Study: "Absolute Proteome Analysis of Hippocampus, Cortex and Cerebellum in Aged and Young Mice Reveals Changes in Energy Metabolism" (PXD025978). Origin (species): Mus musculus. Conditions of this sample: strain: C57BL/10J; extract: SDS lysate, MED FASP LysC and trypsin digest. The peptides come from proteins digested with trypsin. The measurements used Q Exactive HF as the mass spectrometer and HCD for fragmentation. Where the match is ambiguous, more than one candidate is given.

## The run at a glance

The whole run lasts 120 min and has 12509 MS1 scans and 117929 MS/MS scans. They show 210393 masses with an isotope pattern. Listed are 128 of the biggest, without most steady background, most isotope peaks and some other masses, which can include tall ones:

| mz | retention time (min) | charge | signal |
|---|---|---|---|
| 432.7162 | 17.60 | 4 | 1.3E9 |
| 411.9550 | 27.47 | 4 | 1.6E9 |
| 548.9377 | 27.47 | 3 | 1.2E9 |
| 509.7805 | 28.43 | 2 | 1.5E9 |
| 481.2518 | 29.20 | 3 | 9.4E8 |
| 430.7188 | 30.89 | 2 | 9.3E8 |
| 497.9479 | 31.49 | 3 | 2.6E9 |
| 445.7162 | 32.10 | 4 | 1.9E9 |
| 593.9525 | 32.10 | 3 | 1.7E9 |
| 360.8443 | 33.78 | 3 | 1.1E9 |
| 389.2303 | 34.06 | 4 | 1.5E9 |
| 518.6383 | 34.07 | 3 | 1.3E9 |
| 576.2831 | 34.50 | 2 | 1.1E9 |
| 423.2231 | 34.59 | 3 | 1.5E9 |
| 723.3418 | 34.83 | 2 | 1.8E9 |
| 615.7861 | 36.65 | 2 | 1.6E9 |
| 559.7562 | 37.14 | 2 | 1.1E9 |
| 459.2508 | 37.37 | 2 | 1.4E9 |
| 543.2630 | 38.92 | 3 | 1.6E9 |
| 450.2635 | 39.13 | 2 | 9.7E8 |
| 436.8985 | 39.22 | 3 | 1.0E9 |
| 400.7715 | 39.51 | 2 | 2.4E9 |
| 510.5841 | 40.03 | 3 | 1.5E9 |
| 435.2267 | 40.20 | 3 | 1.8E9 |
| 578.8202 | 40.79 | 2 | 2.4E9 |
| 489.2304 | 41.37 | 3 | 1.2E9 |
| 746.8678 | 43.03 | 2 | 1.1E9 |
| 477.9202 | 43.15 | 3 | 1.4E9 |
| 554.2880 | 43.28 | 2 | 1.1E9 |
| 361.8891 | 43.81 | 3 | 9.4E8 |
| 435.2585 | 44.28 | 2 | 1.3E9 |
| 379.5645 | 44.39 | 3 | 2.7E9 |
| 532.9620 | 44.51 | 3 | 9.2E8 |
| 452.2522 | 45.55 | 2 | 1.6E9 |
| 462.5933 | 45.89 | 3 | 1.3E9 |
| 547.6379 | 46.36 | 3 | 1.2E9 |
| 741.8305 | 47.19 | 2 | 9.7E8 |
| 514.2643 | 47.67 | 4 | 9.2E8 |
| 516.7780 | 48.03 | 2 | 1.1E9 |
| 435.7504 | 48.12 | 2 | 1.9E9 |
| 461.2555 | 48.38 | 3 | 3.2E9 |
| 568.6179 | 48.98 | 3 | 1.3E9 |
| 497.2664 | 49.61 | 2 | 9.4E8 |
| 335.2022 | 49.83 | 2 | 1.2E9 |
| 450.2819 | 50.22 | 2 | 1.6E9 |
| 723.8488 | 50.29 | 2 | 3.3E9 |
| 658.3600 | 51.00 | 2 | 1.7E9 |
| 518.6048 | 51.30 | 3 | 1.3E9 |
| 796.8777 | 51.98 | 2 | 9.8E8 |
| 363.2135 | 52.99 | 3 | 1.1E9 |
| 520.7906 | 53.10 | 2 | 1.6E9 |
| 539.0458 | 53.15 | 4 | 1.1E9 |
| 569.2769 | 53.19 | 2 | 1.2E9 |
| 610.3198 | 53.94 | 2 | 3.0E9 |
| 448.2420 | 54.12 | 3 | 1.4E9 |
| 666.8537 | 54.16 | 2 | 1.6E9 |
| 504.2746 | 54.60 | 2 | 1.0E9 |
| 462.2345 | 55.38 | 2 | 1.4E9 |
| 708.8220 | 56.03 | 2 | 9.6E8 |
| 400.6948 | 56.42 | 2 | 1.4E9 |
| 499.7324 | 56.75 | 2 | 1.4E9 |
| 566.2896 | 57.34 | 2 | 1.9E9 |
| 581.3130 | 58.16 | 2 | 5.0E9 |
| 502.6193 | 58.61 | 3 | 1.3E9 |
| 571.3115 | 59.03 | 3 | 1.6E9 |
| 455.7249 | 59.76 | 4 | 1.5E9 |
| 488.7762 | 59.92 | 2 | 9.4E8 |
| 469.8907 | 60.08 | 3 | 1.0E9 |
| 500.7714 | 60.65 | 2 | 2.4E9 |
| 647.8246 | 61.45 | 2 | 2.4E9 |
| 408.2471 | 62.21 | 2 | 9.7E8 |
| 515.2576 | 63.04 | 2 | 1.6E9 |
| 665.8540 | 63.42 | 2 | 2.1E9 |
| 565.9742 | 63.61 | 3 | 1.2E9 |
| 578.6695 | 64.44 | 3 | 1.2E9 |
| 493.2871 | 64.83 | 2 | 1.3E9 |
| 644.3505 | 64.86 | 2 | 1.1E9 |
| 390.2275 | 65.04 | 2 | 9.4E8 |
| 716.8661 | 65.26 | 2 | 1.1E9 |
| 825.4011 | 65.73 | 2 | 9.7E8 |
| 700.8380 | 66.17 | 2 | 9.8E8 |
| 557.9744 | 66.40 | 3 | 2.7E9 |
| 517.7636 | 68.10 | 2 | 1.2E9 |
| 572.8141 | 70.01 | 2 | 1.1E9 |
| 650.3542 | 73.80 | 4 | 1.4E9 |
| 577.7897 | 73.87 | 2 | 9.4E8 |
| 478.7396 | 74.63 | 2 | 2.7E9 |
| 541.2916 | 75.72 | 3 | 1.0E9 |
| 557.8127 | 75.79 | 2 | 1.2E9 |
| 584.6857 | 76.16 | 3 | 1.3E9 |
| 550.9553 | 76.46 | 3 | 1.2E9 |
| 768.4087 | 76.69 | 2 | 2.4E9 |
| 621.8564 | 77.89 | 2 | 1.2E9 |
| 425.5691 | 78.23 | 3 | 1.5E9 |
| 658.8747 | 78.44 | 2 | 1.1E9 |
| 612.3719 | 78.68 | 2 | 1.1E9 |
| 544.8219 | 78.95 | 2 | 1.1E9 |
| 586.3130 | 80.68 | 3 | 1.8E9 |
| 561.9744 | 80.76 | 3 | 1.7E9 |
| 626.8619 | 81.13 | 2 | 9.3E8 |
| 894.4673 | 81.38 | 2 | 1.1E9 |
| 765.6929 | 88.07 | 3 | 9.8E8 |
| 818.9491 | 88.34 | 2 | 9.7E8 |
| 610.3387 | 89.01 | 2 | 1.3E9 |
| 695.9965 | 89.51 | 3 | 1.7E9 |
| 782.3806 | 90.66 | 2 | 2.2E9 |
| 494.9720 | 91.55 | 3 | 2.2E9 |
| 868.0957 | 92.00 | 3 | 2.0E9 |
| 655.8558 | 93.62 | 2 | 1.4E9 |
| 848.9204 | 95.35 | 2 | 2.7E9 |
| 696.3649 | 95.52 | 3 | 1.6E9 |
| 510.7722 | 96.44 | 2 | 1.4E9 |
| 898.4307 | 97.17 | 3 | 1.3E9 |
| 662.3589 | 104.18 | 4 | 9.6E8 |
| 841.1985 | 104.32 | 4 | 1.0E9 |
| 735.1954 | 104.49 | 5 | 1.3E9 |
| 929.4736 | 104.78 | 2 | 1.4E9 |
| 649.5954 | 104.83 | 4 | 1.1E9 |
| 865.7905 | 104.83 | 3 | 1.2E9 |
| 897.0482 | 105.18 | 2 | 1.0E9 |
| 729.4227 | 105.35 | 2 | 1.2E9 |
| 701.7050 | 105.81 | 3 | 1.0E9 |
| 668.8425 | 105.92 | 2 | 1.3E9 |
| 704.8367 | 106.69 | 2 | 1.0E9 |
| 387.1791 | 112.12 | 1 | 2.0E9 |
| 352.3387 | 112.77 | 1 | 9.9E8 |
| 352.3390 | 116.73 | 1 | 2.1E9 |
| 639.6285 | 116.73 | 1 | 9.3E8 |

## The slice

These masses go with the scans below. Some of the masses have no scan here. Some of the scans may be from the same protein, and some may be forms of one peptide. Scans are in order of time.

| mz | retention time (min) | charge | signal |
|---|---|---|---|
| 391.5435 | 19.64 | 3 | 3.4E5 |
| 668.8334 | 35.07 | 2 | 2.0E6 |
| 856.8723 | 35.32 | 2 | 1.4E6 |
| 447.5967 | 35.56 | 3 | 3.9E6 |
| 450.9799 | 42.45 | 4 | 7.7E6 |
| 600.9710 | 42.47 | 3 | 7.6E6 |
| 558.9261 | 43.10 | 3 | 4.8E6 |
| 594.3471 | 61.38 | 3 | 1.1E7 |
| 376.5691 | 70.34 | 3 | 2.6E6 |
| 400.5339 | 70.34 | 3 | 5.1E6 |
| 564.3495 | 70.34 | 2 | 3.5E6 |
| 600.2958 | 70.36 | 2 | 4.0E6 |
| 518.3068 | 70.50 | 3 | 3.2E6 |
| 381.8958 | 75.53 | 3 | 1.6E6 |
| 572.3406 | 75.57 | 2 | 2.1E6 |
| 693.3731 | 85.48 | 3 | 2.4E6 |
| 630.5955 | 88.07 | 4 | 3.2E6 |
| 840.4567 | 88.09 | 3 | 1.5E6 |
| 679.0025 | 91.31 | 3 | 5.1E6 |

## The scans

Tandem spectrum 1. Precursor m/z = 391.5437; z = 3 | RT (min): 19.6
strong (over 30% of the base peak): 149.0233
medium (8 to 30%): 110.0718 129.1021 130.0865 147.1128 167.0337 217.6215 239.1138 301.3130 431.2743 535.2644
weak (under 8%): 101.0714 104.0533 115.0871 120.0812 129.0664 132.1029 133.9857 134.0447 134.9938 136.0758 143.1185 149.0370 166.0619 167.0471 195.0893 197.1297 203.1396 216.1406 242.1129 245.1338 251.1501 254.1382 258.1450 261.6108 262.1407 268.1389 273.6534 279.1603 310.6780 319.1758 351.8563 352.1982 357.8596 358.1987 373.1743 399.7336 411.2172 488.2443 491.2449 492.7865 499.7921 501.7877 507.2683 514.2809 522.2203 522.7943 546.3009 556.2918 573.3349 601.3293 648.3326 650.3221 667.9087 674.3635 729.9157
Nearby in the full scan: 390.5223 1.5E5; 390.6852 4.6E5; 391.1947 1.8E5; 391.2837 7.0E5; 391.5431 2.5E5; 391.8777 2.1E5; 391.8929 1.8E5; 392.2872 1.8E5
Assigned peaks:
* 110.0718 = imm(H)
* 120.0812 = imm(F)
* 129.1021 = y1-H2O
* 130.0865 = y1-NH3
* 147.1128 = y1
* 216.1406 = y4 2+
* 239.1138 = b2
* 273.6534 = y5 2+
* 352.1982 = b3
* 357.8596 = y10 3+
* 411.2172 = y8 2+
* 431.2743 = y4
* 546.3009 = y5
* 556.2918 = b5
* 674.3635 = y7
Ranked matches:
1) THIFGADGARK (0.99)
Source protein: Iron-sulfur cluster transfer protein NUBPL (Nubpl, Q9CWD8)

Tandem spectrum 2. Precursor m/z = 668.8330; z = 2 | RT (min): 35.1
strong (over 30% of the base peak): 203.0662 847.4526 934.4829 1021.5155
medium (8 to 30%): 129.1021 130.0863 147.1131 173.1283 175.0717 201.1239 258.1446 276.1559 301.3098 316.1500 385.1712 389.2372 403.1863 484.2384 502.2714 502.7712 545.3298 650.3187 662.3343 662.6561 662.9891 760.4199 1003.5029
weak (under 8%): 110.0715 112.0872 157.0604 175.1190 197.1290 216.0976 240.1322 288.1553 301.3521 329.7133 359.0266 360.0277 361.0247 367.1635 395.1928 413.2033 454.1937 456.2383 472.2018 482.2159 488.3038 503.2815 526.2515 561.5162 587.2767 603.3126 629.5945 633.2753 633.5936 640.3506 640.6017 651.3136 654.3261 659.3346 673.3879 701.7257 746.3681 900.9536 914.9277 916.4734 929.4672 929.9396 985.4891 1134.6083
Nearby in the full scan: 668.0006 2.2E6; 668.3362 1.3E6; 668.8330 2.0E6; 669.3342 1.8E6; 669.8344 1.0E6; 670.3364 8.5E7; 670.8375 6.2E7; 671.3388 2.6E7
Assigned peaks:
* 129.1021 = y1-H2O
* 130.0863 = y1-NH3
* 147.1131 = y1
* 173.1283 = internal-IS-CO
* 175.0717 = a2
* 201.1239 = internal-IS
* 203.0662 = b2
* 216.0976 = internal-SQ
* 258.1446 = y2-H2O
* 276.1559 = y2
* 288.1553 = a3
* 316.1500 = b3
* 385.1712 = b4-H2O
* 389.2372 = y3
* 403.1863 = b4
* 472.2018 = b5-H2O
* 488.3038 = y4
* 545.3298 = y5
* 673.3879 = y6
* 760.4199 = y7
* 847.4526 = y8
* 916.4734 = y9-H2O
* 934.4829 = y9
* 1003.5029 = y10-H2O
* 1021.5155 = y10
* 1134.6083 = y11
Ranked matches:
1) SDISSSSQGVIEK (0.99)
Source protein: Nuclear receptor coactivator 1 (Ncoa1, P70365)

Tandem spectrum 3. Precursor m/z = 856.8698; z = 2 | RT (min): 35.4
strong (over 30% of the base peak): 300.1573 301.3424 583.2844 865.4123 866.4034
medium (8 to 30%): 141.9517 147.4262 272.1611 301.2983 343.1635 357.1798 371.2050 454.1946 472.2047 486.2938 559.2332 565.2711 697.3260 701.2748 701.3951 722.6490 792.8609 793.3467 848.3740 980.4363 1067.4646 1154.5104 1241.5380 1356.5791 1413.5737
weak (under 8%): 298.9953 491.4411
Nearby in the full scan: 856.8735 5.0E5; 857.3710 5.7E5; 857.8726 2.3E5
Assigned peaks:
* 272.1611 = a3
* 300.1573 = b3
* 343.1635 = internal-GLGD
* 357.1798 = b4
* 371.2050 = y3
* 454.1946 = b5-H2O
* 472.2047 = b5
* 559.2332 = b6
* 565.2711 = y5-H2O
* 583.2844 = y5
* 697.3260 = y6
* 848.3740 = p-NH3 2+
* 865.4123 = y8
* 980.4363 = y9
* 1067.4646 = y10
* 1154.5104 = y11
* 1241.5380 = y12
* 1356.5791 = y13
* 1413.5737 = y14
Ranked matches:
1) [Acetyl]-SGLGDSSSDPANPDSHK (0.99)
Source protein: Nuclear receptor coactivator 1 (Ncoa1, P70365)

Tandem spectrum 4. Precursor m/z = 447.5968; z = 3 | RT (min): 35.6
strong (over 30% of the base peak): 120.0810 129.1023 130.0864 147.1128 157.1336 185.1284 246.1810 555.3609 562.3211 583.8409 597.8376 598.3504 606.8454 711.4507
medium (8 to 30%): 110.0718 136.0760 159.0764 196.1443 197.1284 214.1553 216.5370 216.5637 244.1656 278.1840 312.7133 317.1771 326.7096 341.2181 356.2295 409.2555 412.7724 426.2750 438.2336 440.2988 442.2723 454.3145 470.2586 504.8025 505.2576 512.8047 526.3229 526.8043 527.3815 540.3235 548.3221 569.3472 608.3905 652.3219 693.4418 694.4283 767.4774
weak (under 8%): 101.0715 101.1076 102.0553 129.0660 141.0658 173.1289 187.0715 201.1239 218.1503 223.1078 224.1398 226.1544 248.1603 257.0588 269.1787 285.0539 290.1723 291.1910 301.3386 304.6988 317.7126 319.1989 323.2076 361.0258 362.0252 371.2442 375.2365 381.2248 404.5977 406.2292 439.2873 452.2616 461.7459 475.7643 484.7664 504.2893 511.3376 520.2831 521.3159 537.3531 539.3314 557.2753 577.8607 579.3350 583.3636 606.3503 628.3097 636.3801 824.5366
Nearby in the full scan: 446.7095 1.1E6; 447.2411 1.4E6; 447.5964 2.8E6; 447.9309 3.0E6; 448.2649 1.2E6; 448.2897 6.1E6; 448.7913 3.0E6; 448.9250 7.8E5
Assigned peaks:
* 101.0715 = imm(Q)
* 101.1076 = imm(K)
* 129.1023 = y1-H2O
* 130.0864 = y1-NH3
* 147.1128 = y1
* 159.0764 = a2
* 187.0715 = b2
* 201.1239 = y2-NH3
* 218.1503 = y2
* 406.2292 = b7 2+
* 409.2555 = y11 3+
* 461.7459 = b8-NH3 2+
* 470.2586 = b8 2+
* 512.8047 = y9-NH3 2+
* 521.3159 = y9 2+
* 526.8043 = b9 2+
* 562.3211 = b10 2+
* 569.3472 = y10-NH3 2+
* 577.8607 = y10 2+
* 597.8376 = b11 2+
Ranked matches:
1) DALQRARQIAAK (0.99)
Source protein: Far upstream element-binding protein 1 (Fubp1, Q91WJ8)

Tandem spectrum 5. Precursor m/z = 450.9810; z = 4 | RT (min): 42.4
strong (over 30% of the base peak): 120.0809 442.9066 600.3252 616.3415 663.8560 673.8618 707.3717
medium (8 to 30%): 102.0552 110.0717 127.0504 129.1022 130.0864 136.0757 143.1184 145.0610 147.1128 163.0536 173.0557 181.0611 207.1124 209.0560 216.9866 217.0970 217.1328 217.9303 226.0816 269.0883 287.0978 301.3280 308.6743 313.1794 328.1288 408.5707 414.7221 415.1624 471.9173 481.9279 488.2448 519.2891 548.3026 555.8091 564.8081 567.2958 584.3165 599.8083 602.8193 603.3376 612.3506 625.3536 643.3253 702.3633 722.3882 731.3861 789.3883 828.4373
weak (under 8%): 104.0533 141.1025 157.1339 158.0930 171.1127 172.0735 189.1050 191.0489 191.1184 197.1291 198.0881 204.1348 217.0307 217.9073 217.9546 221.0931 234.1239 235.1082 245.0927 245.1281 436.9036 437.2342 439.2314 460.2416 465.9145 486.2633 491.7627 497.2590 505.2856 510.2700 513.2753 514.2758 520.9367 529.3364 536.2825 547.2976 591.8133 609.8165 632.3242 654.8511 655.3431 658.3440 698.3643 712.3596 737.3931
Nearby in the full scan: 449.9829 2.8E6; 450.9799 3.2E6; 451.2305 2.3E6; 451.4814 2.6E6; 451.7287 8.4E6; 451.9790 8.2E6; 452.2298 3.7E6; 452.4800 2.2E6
Assigned peaks:
* 102.0552 = imm(E)
* 120.0809 = imm(F)
* 129.1022 = y1-H2O
* 130.0864 = y1-NH3
* 145.0610 = a2
* 147.1128 = y1
* 173.0557 = b2
* 269.0883 = b3-H2O
* 287.0978 = b3
* 308.6743 = y5 2+
* 481.9279 = y12 3+
* 513.2753 = internal-QRID
* 519.2891 = y4
* 555.8091 = y9-H2O 2+
* 564.8081 = y9 2+
* 591.8133 = y10-NH3 2+
* 600.3252 = y10 2+
* 616.3415 = y5
* 673.8618 = y11 2+
* 722.3882 = y12 2+
Ranked matches:
1) N[Deamidated]GNAPFAQRIDPSREK (0.90)
2) NGN[Deamidated]APFAQRIDPSREK (0.05)
These differ only in where the modification sits.
Source protein: Cytochrome c oxidase assembly factor 3 homolog, mitochondrial (Coa3, Q9D2R6)

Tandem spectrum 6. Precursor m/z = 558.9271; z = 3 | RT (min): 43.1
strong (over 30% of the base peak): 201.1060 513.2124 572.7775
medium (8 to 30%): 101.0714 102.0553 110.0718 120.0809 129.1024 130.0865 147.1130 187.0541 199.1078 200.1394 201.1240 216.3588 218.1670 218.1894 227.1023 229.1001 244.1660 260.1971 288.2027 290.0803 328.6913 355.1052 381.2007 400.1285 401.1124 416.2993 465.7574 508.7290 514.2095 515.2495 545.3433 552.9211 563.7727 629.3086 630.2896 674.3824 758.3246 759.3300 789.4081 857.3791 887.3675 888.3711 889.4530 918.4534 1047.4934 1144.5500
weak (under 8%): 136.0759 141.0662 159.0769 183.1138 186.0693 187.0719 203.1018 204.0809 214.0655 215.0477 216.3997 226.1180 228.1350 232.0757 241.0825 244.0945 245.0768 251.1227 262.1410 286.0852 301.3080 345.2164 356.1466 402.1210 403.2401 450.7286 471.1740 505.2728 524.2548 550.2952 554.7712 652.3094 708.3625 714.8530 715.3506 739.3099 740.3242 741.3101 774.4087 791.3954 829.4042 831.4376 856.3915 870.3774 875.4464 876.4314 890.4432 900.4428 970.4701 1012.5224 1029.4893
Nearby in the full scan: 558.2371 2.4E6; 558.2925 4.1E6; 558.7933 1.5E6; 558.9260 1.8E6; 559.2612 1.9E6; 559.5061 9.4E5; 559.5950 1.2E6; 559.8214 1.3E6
Assigned peaks:
* 101.0714 = a1
* 102.0553 = imm(E)
* 129.1024 = y1-H2O
* 130.0865 = y1-NH3
* 147.1130 = y1
* 159.0769 = internal-AD-CO
* 187.0719 = internal-AD
* 199.1078 = internal-PE-CO
* 200.1394 = y3-NH3 2+
* 204.0809 = a2
* 214.0655 = b2-H2O
* 215.0477 = b2-NH3
* 227.1023 = internal-PE
* 232.0757 = b2
* 245.0768 = internal-ED
* 286.0852 = b3-NH3
* 290.0803 = internal-CAD
* 328.6913 = y5-H2O 2+
* 356.1466 = internal-PEE
* 400.1285 = b4-H2O
* 401.1124 = b4-NH3
* 416.2993 = y3
* 450.7286 = y7-H2O 2+
* 471.1740 = internal-PEED
* 513.2124 = b5-H2O
* 515.2495 = y8-H2O 2+
* 524.2548 = y8 2+
* 545.3433 = y4
* 552.9211 = p-H2O 3+
* 563.7727 = y9-H2O 2+
* 572.7775 = y9 2+
* 674.3824 = y5
* 739.3099 = b7-H2O
* 789.4081 = y6
* 900.4428 = y7-H2O
* 918.4534 = y7
* 1029.4893 = y8-H2O
* 1047.4934 = y8
* 1144.5500 = y9
Ranked matches:
1) QCADLPEEDEELRK (0.99)
Source protein: Vacuolar protein sorting-associated protein 18 homolog (Vps18, Q8R307)

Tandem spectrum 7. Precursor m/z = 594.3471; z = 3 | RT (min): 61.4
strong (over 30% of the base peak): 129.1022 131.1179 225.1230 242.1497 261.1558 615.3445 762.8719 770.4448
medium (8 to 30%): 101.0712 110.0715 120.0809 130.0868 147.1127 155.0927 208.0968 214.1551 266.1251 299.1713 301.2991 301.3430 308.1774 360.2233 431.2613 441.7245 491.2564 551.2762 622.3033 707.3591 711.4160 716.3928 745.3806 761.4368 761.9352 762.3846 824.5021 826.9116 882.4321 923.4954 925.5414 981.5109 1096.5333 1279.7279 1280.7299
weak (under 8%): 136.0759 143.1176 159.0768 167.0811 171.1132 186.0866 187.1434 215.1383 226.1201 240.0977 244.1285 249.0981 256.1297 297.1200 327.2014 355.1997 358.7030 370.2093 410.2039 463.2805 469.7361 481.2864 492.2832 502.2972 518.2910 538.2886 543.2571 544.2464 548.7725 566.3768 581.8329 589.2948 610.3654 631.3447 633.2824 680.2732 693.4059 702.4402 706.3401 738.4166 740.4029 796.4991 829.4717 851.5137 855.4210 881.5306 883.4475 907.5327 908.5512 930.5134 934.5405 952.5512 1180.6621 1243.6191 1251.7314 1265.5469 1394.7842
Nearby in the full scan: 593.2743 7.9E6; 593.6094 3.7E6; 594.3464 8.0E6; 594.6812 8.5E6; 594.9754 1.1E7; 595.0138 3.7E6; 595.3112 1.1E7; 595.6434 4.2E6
Assigned peaks:
* 101.0712 = imm(Q)
* 129.1022 = y1-H2O
* 130.0868 = y1-NH3
* 147.1127 = y1
* 214.1551 = a2
* 225.1230 = b2-NH3
* 242.1497 = b2
* 244.1285 = y2-NH3
* 256.1297 = internal-PSA
* 261.1558 = y2
* 299.1713 = y6-H2O 2+
* 308.1774 = y6 2+
* 355.1997 = internal-PSAV
* 358.7030 = y7 2+
* 360.2233 = y3
* 431.2613 = y4
* 518.2910 = y5
* 610.3654 = internal-PTRAAL
* 615.3445 = y6
* 711.4160 = b14 2+
* 716.3928 = y7
* 738.4166 = b7
* 761.4368 = y15-H2O 2+
* 761.9352 = y15-NH3 2+
* 770.4448 = y15 2+
* 829.4717 = y8
* 851.5137 = b8
* 930.5134 = y9
* 934.5405 = b9-H2O
* 952.5512 = b9
Ranked matches:
1) LQPTRAALTLTPSAVNK (0.99)
Source protein: Iron-sulfur cluster assembly 1 homolog, mitochondrial (Isca1, Q9D924)

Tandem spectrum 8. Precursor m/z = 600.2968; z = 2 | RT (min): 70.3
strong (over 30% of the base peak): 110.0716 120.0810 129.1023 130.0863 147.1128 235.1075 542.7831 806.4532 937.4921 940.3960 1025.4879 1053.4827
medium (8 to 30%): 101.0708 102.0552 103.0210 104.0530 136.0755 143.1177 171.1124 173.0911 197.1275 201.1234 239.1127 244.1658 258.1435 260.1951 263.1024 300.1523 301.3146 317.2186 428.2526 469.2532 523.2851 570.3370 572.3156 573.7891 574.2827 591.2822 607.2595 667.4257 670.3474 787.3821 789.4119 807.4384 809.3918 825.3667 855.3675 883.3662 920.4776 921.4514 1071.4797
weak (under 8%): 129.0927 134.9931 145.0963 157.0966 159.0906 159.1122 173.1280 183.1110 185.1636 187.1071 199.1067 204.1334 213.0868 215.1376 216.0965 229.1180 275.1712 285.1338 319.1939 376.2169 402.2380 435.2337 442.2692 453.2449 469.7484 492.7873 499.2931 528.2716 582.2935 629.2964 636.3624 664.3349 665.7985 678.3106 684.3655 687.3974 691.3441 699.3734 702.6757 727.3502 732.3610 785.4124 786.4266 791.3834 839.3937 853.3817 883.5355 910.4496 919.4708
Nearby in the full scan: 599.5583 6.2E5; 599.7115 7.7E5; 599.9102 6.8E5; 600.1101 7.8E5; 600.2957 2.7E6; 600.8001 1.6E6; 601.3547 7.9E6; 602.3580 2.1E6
Assigned peaks:
* 102.0552 = imm(E)
* 104.0530 = imm(M)
* 120.0810 = imm(F)
* 129.1023 = y1-H2O
* 130.0863 = y1-NH3
* 143.1177 = internal-GL-CO
* 147.1128 = y1
* 171.1124 = internal-GL
* 235.1075 = a2
* 260.1951 = y2
* 263.1024 = b2
* 317.2186 = y3
* 428.2526 = y4-H2O
* 469.2532 = y8 2+
* 542.7831 = y9 2+
* 607.2595 = b5
* 806.4532 = y7
* 937.4921 = y8
* 940.3960 = b8
* 1025.4879 = a9
* 1053.4827 = b9
Ranked matches:
1) DFMGRFEGLK (0.99)
Source protein: Glutathione S-transferase Mu 2 (Gstm2, P15626)

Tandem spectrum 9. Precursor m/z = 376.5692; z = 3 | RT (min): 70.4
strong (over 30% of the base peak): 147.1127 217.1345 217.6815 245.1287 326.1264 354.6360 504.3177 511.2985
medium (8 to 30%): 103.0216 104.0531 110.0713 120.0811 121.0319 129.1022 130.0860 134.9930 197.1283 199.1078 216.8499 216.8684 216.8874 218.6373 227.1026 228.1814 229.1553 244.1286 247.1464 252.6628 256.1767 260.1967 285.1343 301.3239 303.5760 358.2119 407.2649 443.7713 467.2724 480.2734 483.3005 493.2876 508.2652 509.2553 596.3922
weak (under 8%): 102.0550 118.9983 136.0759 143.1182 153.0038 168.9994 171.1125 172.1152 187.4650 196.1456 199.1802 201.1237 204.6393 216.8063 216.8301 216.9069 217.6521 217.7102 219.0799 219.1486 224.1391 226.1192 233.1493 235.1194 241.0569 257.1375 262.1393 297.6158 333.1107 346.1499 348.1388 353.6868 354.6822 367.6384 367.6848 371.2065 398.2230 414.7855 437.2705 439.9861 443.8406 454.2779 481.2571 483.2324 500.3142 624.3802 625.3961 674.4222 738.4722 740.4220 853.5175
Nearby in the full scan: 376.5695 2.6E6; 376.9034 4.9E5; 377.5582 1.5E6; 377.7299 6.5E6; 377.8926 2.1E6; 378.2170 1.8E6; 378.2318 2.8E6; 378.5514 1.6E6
Assigned peaks:
* 120.0811 = b2-NH3 2+
* 129.1022 = y1-H2O
* 130.0860 = y1-NH3
* 147.1127 = y1
* 218.6373 = b4-H2O 2+
* 228.1814 = a2
* 247.1464 = b5-H2O 2+
* 252.6628 = y4 2+
* 256.1767 = b2
* 260.1967 = y2
* 358.2119 = internal-LPF
* 407.2649 = y3
* 454.2779 = b4
* 483.3005 = a5
* 493.2876 = b5-H2O
* 504.3177 = y4
* 511.2985 = b5
* 624.3802 = b6
* 674.4222 = y6
Ranked matches:
1) RVPTGLPFIK (0.99)
Source protein: Protein-S-isoprenylcysteine O-methyltransferase (Icmt, Q9EQK7)

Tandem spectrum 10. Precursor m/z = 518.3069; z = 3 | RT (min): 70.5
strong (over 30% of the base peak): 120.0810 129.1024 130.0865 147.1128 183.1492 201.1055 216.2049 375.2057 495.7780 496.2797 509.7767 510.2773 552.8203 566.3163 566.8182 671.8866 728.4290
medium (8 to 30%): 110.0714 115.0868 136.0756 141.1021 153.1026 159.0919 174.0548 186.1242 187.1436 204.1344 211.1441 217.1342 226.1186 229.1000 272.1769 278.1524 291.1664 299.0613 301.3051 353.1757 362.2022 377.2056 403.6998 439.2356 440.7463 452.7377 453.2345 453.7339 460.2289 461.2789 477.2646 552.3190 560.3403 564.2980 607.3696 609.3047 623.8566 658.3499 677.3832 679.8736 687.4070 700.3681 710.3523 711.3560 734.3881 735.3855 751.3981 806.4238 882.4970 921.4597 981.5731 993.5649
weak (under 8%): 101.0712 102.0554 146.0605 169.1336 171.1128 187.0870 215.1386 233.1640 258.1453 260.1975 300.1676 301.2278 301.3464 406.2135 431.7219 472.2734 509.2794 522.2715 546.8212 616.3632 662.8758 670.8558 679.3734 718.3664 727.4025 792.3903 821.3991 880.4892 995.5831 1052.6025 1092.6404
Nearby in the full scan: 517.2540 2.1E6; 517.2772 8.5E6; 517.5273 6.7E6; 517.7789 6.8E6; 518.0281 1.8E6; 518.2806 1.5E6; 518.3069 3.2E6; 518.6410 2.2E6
Assigned peaks:
* 102.0554 = imm(E)
* 129.1024 = y1-H2O
* 130.0865 = y1-NH3
* 147.1128 = y1
* 183.1492 = a2
* 186.1242 = y2-H2O
* 204.1344 = y2
* 211.1441 = b2
* 258.1453 = internal-VAS
* 291.1664 = y3
* 362.2022 = y4
* 440.7463 = b8 2+
* 461.2789 = y5
* 496.2797 = b5
* 546.8212 = b10 2+
* 560.3403 = y6
* 607.3696 = y12 2+
* 662.8758 = y13-H2O 2+
* 671.8866 = y13 2+
* 728.4290 = y14 2+
* 880.4892 = b8
* 993.5649 = b9
* 1092.6404 = b10
Ranked matches:
1) PIEGVREVIVVASGK (0.99)
Source protein: Iron-sulfur cluster transfer protein NUBPL (Nubpl, Q9CWD8)

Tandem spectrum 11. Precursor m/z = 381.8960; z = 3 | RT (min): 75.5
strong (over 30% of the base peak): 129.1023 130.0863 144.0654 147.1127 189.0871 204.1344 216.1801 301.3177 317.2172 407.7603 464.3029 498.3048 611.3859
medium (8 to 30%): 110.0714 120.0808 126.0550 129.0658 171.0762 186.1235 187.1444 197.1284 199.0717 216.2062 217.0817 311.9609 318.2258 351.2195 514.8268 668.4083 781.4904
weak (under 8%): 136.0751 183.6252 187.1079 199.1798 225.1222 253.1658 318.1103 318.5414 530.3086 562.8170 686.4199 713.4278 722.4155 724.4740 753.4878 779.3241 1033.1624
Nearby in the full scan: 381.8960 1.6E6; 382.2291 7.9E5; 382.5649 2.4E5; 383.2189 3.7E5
Assigned peaks:
* 129.1023 = y1-H2O
* 130.0863 = y1-NH3
* 147.1127 = y1
* 186.1235 = y2-H2O
* 187.1079 = y2-NH3
* 189.0871 = a2
* 199.0717 = b2-H2O
* 204.1344 = y2
* 217.0817 = b2
* 317.2172 = y3
* 351.2195 = y6 2+
* 407.7603 = y7 2+
* 464.3029 = y8 2+
* 498.3048 = internal-LRID
* 514.8268 = y9 2+
Ranked matches:
1) DTLLRIDLGK (0.99)
Source protein: Vacuolar protein sorting-associated protein 18 homolog (Vps18, Q8R307)

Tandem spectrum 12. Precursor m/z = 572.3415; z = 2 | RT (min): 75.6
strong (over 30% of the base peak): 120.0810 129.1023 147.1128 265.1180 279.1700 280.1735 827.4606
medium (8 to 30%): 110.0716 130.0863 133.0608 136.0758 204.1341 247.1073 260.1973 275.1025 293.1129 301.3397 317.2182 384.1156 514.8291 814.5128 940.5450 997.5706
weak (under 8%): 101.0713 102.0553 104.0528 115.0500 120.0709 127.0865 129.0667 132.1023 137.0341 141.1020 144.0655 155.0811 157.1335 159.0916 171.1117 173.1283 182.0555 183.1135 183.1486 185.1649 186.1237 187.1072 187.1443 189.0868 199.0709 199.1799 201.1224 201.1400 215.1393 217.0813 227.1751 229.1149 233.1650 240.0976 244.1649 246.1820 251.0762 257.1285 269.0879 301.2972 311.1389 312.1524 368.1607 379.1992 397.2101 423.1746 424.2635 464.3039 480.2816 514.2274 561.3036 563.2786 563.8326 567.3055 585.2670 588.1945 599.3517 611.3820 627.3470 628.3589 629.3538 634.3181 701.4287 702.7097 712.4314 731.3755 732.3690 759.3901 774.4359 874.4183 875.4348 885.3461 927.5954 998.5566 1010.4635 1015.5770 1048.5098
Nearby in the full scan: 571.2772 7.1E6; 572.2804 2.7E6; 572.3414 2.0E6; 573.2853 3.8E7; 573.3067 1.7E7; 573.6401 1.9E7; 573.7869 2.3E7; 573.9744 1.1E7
Same neutral mass as scan 11, in a different charge state and at about the same time. The peaks in common include that scan's b2, y1, y2, y3, y8 2+ and y9 2+.
Assigned peaks:
* 129.1023 = y1-H2O
* 130.0863 = y1-NH3
* 147.1128 = y1
* 186.1237 = y2-H2O
* 187.1072 = y2-NH3
* 189.0868 = a2
* 199.0709 = b2-H2O
* 204.1341 = y2
* 217.0813 = b2
* 312.1524 = b3-H2O
* 317.2182 = y3
* 464.3039 = y8 2+
* 514.8291 = y9 2+
* 563.8326 = p-NH3 2+
* 599.3517 = b5
* 701.4287 = y6
* 712.4314 = b6
* 814.5128 = y7
* 827.4606 = b7
* 927.5954 = y8
* 940.5450 = b8
* 997.5706 = b9
Ranked matches:
1) DTLLRIDLGK (0.99)
Source protein: Vacuolar protein sorting-associated protein 18 homolog (Vps18, Q8R307)

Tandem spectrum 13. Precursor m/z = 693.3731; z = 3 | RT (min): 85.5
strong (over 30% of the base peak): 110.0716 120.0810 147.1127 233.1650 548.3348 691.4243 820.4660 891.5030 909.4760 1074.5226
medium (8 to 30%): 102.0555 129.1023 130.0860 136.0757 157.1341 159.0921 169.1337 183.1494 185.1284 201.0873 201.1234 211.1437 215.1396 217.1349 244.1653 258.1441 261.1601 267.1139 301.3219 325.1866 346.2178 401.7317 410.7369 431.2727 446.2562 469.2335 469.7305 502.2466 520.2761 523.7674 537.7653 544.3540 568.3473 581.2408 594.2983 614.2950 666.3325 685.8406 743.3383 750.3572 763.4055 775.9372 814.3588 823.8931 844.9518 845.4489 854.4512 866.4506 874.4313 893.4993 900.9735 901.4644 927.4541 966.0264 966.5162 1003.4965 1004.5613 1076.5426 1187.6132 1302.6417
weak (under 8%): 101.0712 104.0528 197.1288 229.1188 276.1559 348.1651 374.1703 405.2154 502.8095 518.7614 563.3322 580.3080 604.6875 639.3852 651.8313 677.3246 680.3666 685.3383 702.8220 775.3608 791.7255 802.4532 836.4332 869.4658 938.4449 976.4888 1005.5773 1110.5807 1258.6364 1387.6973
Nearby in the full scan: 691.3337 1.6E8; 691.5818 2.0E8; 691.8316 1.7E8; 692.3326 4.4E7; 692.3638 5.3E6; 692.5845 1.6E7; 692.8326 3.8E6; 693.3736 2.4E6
Assigned peaks:
* 101.0712 = imm(Q)
* 102.0555 = imm(E)
* 120.0810 = imm(F)
* 129.1023 = y1-H2O
* 130.0860 = y1-NH3
* 147.1127 = y1
* 157.1341 = internal-AL-CO
* 185.1284 = internal-AL
* 201.0873 = internal-EA
* 233.1650 = a2
* 261.1601 = b2
* 346.2178 = y5 2+
* 401.7317 = y6-H2O 2+
* 410.7369 = y6 2+
* 431.2727 = y3
* 446.2562 = y7 2+
* 502.2466 = b8 2+
* 537.7653 = b9 2+
* 544.3540 = y4
* 594.2983 = b10 2+
* 685.3383 = b12-H2O 2+
* 685.8406 = b12-NH3 2+
* 691.4243 = y5
* 802.4532 = y6-H2O
* 820.4660 = y6
* 836.4332 = y14-NH3 2+
* 844.9518 = y14 2+
* 845.4489 = y14 2+ M+1
* 874.4313 = b7
* 891.5030 = y7
* 900.9735 = y15-NH3 2+
* 909.4760 = y15 2+
* 966.0264 = y16 2+
* 966.5162 = b16 2+
* 1003.4965 = b8
* 1074.5226 = b9
* 1187.6132 = b10
* 1258.6364 = b11
* 1387.6973 = b12
Ranked matches:
1) FLEARQEEALAEFLQRK (0.99)
Source protein: Vacuolar protein sorting-associated protein 18 homolog (Vps18, Q8R307)

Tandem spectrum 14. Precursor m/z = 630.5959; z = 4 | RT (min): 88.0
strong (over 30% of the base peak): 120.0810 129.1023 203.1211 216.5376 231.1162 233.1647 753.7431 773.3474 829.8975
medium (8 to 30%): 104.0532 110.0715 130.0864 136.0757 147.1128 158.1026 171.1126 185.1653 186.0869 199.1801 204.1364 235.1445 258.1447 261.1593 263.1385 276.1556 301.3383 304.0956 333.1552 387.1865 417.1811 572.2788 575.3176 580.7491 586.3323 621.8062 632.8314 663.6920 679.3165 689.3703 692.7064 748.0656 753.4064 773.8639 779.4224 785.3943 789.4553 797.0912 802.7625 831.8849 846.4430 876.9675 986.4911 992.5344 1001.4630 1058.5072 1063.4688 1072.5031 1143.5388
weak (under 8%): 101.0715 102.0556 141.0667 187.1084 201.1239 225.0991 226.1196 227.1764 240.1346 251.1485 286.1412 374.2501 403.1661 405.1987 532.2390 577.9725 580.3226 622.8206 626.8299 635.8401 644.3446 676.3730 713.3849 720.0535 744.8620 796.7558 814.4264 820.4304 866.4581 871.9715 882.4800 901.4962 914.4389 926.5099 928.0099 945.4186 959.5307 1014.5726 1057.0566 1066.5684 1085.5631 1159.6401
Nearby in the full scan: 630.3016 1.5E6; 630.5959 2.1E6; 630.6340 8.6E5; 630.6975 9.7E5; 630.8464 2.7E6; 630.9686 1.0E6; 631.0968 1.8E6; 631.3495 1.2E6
Assigned peaks:
* 101.0715 = imm(Q)
* 102.0556 = imm(E)
* 120.0810 = imm(F)
* 129.1023 = y1-H2O
* 130.0864 = y1-NH3
* 136.0757 = imm(Y)
* 147.1128 = y1
* 233.1647 = a2
* 258.1447 = y2-H2O
* 261.1593 = b2
* 276.1556 = y2
* 387.1865 = y3-H2O
* 405.1987 = y3
* 575.3176 = y9 2+
* 632.8314 = y10 2+
* 689.3703 = y11 2+
* 720.0535 = y18 3+
* 753.4064 = y12 2+
* 753.7431 = y19 3+
* 789.4553 = b7
* 802.7625 = y20 3+
* 871.9715 = b15-H2O 2+
* 992.5344 = b17-H2O 2+
* 1014.5726 = b9
Ranked matches:
1) LFTIRGTPQQIDYARQLIEEK (0.99)
Source protein: Far upstream element-binding protein 1 (Fubp1, Q91WJ8)
Likely interfering peptide: MVIGMDVAASEFYRDGK (3+, m/z 630.30): y2 204.1364, b2 231.1162, y6 785.3943, y7 914.4389, y8 1001.4630, y9 1072.5031, y10 1143.5388

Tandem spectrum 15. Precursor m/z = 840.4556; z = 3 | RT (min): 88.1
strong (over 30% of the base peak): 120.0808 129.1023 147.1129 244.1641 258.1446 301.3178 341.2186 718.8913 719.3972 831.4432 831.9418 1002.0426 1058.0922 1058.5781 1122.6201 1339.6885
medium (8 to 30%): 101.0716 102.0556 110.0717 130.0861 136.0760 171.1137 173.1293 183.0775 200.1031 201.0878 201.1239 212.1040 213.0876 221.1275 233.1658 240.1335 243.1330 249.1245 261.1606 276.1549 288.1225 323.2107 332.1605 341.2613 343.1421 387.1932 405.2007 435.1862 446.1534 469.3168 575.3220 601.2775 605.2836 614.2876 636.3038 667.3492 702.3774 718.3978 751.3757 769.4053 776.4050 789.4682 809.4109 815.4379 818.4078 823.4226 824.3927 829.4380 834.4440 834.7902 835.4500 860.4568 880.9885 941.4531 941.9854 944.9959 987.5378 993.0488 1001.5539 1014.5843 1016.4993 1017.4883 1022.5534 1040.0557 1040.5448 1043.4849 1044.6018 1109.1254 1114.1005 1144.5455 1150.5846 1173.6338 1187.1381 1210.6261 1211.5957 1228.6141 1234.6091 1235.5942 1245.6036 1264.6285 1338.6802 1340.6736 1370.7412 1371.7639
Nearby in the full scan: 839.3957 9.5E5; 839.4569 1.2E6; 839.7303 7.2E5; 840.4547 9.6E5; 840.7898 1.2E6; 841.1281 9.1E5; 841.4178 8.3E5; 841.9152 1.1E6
The same neutral mass as scan 14, at another charge and at about the same time. The peaks in common include scan 14's b2, b7, b9, y1, y2, y3 and y9 2+.
Assigned peaks:
* 101.0716 = imm(Q)
* 102.0556 = imm(E)
* 120.0808 = imm(F)
* 129.1023 = y1-H2O
* 130.0861 = y1-NH3
* 136.0760 = imm(Y)
* 147.1129 = y1
* 233.1658 = a2
* 258.1446 = y2-H2O
* 261.1606 = b2
* 276.1549 = y2
* 387.1932 = y3-H2O
* 405.2007 = y3
* 575.3220 = y9 2+
* 789.4682 = b7
* 834.4440 = p-H2O 3+
* 834.7902 = p-NH3 3+
* 880.9885 = b15 2+
* 944.9959 = b16 2+
* 993.0488 = b17-NH3 2+
* 1001.5539 = b17 2+
* 1014.5843 = b9
* 1058.0922 = b18 2+
* 1114.1005 = b19-NH3 2+
* 1122.6201 = b19 2+
* 1187.1381 = b20 2+
* 1370.7412 = b12
Ranked matches:
1) LFTIRGTPQQIDYARQLIEEK (0.99)
Source protein: Far upstream element-binding protein 1 (Fubp1, Q91WJ8)

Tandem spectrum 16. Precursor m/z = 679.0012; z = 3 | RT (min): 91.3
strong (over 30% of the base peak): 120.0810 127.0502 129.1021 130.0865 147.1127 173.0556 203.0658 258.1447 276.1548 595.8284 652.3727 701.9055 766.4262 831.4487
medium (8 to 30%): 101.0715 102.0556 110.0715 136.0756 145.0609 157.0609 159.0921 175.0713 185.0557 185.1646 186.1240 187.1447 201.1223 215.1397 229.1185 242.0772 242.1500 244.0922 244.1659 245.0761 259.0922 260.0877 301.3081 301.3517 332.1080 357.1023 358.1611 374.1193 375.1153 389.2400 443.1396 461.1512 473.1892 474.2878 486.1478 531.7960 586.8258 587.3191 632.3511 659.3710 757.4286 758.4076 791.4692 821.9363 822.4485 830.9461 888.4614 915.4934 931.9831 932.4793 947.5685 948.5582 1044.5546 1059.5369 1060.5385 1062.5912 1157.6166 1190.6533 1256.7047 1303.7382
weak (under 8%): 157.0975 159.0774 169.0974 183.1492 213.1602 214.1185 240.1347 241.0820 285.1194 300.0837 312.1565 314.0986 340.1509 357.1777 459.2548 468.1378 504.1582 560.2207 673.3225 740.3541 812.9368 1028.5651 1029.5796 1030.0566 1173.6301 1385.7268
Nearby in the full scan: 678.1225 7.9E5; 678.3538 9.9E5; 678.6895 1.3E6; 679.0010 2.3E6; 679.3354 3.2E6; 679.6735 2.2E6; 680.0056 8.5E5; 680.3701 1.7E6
Assigned peaks:
* 101.0715 = imm(Q)
* 102.0556 = imm(E)
* 120.0810 = imm(F)
* 129.1021 = y1-H2O
* 130.0865 = y1-NH3
* 145.0609 = a2
* 147.1127 = y1
* 157.0975 = internal-GV
* 173.0556 = b2
* 175.0713 = internal-DS-CO
* 185.0557 = internal-DS-H2O
* 185.1646 = internal-VI-CO
* 201.1223 = internal-EV-CO
* 203.0658 = internal-DS
* 213.1602 = internal-VI
* 229.1185 = internal-EV
* 241.0820 = internal-EE-H2O
* 242.0772 = b3-H2O
* 242.1500 = internal-IQ
* 244.0922 = internal-QD
* 245.0761 = internal-DE
* 258.1447 = y2-H2O
* 259.0922 = internal-EE
* 260.0877 = b3
* 276.1548 = y2
* 314.0986 = internal-SDE-H2O
* 332.1080 = internal-SDE
* 340.1509 = internal-EEV-H2O
* 357.1023 = b4-H2O
* 357.1777 = internal-IQD
* 358.1611 = internal-EEV
* 374.1193 = internal-DEE
* 375.1153 = b4
* 389.2400 = y3
* 461.1512 = internal-SDEE
* 473.1892 = internal-DEEV
* 474.2878 = y8 2+
* 486.1478 = b5-H2O
* 504.1582 = b5
* 531.7960 = y9 2+
* 586.8258 = y10-H2O 2+
* 587.3191 = y10-NH3 2+
* 595.8284 = y10 2+
* 652.3727 = y11 2+
* 673.3225 = p-NH3 3+
* 701.9055 = y12 2+
* 757.4286 = y13-H2O 2+
* 766.4262 = y13 2+
* 791.4692 = y6
* 821.9363 = y14-H2O 2+
* 830.9461 = y14 2+
* 831.4487 = y14 2+ M+1
* 888.4614 = y15 2+
* 931.9831 = y16 2+
* 932.4793 = y16 2+ M+1
* 947.5685 = y8
* 1062.5912 = y9
* 1173.6301 = y10-NH3
* 1190.6533 = y10
* 1303.7382 = y11
Ranked matches:
1) GDSDEEVIQDGVRVFIEK (0.99)
Source protein: Iron-sulfur cluster assembly 1 homolog, mitochondrial (Isca1, Q9D924)

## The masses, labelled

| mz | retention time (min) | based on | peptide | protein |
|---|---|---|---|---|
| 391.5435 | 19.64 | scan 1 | THIFGADGARK | Nubpl |
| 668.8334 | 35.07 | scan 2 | SDISSSSQGVIEK | Ncoa1 |
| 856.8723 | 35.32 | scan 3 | [Acetyl]-SGLGDSSSDPANPDSHK | Ncoa1 |
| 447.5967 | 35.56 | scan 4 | DALQRARQIAAK | Fubp1 |
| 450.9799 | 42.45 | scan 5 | N[Deamidated]GNAPFAQRIDPSREK (site uncertain) | Coa3 |
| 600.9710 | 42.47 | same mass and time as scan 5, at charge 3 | N[Deamidated]GNAPFAQRIDPSREK (site uncertain) | Coa3 |
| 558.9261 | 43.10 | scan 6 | QCADLPEEDEELRK | Vps18 |
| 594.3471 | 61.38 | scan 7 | LQPTRAALTLTPSAVNK | Isca1 |
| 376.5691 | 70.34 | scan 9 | RVPTGLPFIK | Icmt |
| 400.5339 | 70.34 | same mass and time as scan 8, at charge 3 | DFMGRFEGLK | Gstm2 |
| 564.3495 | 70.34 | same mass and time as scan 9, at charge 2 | RVPTGLPFIK | Icmt |
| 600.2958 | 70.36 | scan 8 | DFMGRFEGLK | Gstm2 |
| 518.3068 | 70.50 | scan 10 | PIEGVREVIVVASGK | Nubpl |
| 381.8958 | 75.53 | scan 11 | DTLLRIDLGK | Vps18 |
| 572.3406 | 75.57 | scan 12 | DTLLRIDLGK | Vps18 |
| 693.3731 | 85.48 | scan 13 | FLEARQEEALAEFLQRK | Vps18 |
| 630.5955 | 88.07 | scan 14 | LFTIRGTPQQIDYARQLIEEK | Fubp1 |
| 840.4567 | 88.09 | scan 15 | LFTIRGTPQQIDYARQLIEEK | Fubp1 |
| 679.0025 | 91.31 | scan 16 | GDSDEEVIQDGVRVFIEK | Isca1 |

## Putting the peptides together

- Scans 1 and 10: 2 peptides of Iron-sulfur cluster transfer protein NUBPL (Nubpl, Q9CWD8). These scans cover residues 62-76 and 251-261 of its 319 residues.
- Scans 2 and 3: 2 peptides of Nuclear receptor coactivator 1 (Ncoa1, P70365). These scans cover residues 2-18 and 97-109 of its 1447 residues.
- Scans 4, 14 and 15: 2 peptides of Far upstream element-binding protein 1 (Fubp1, Q91WJ8). These scans cover residues 29-40 and 422-442 of its 651 residues.
- Scans 6, 11, 12 and 13: 3 peptides of Vacuolar protein sorting-associated protein 18 homolog (Vps18, Q8R307). These scans cover residues 74-83, 460-476 and 740-753 of its 973 residues.
- Scans 7 and 16: 2 peptides of Iron-sulfur cluster assembly 1 homolog, mitochondrial (Isca1, Q9D924). These scans cover residues 18-34 and 71-88 of its 129 residues.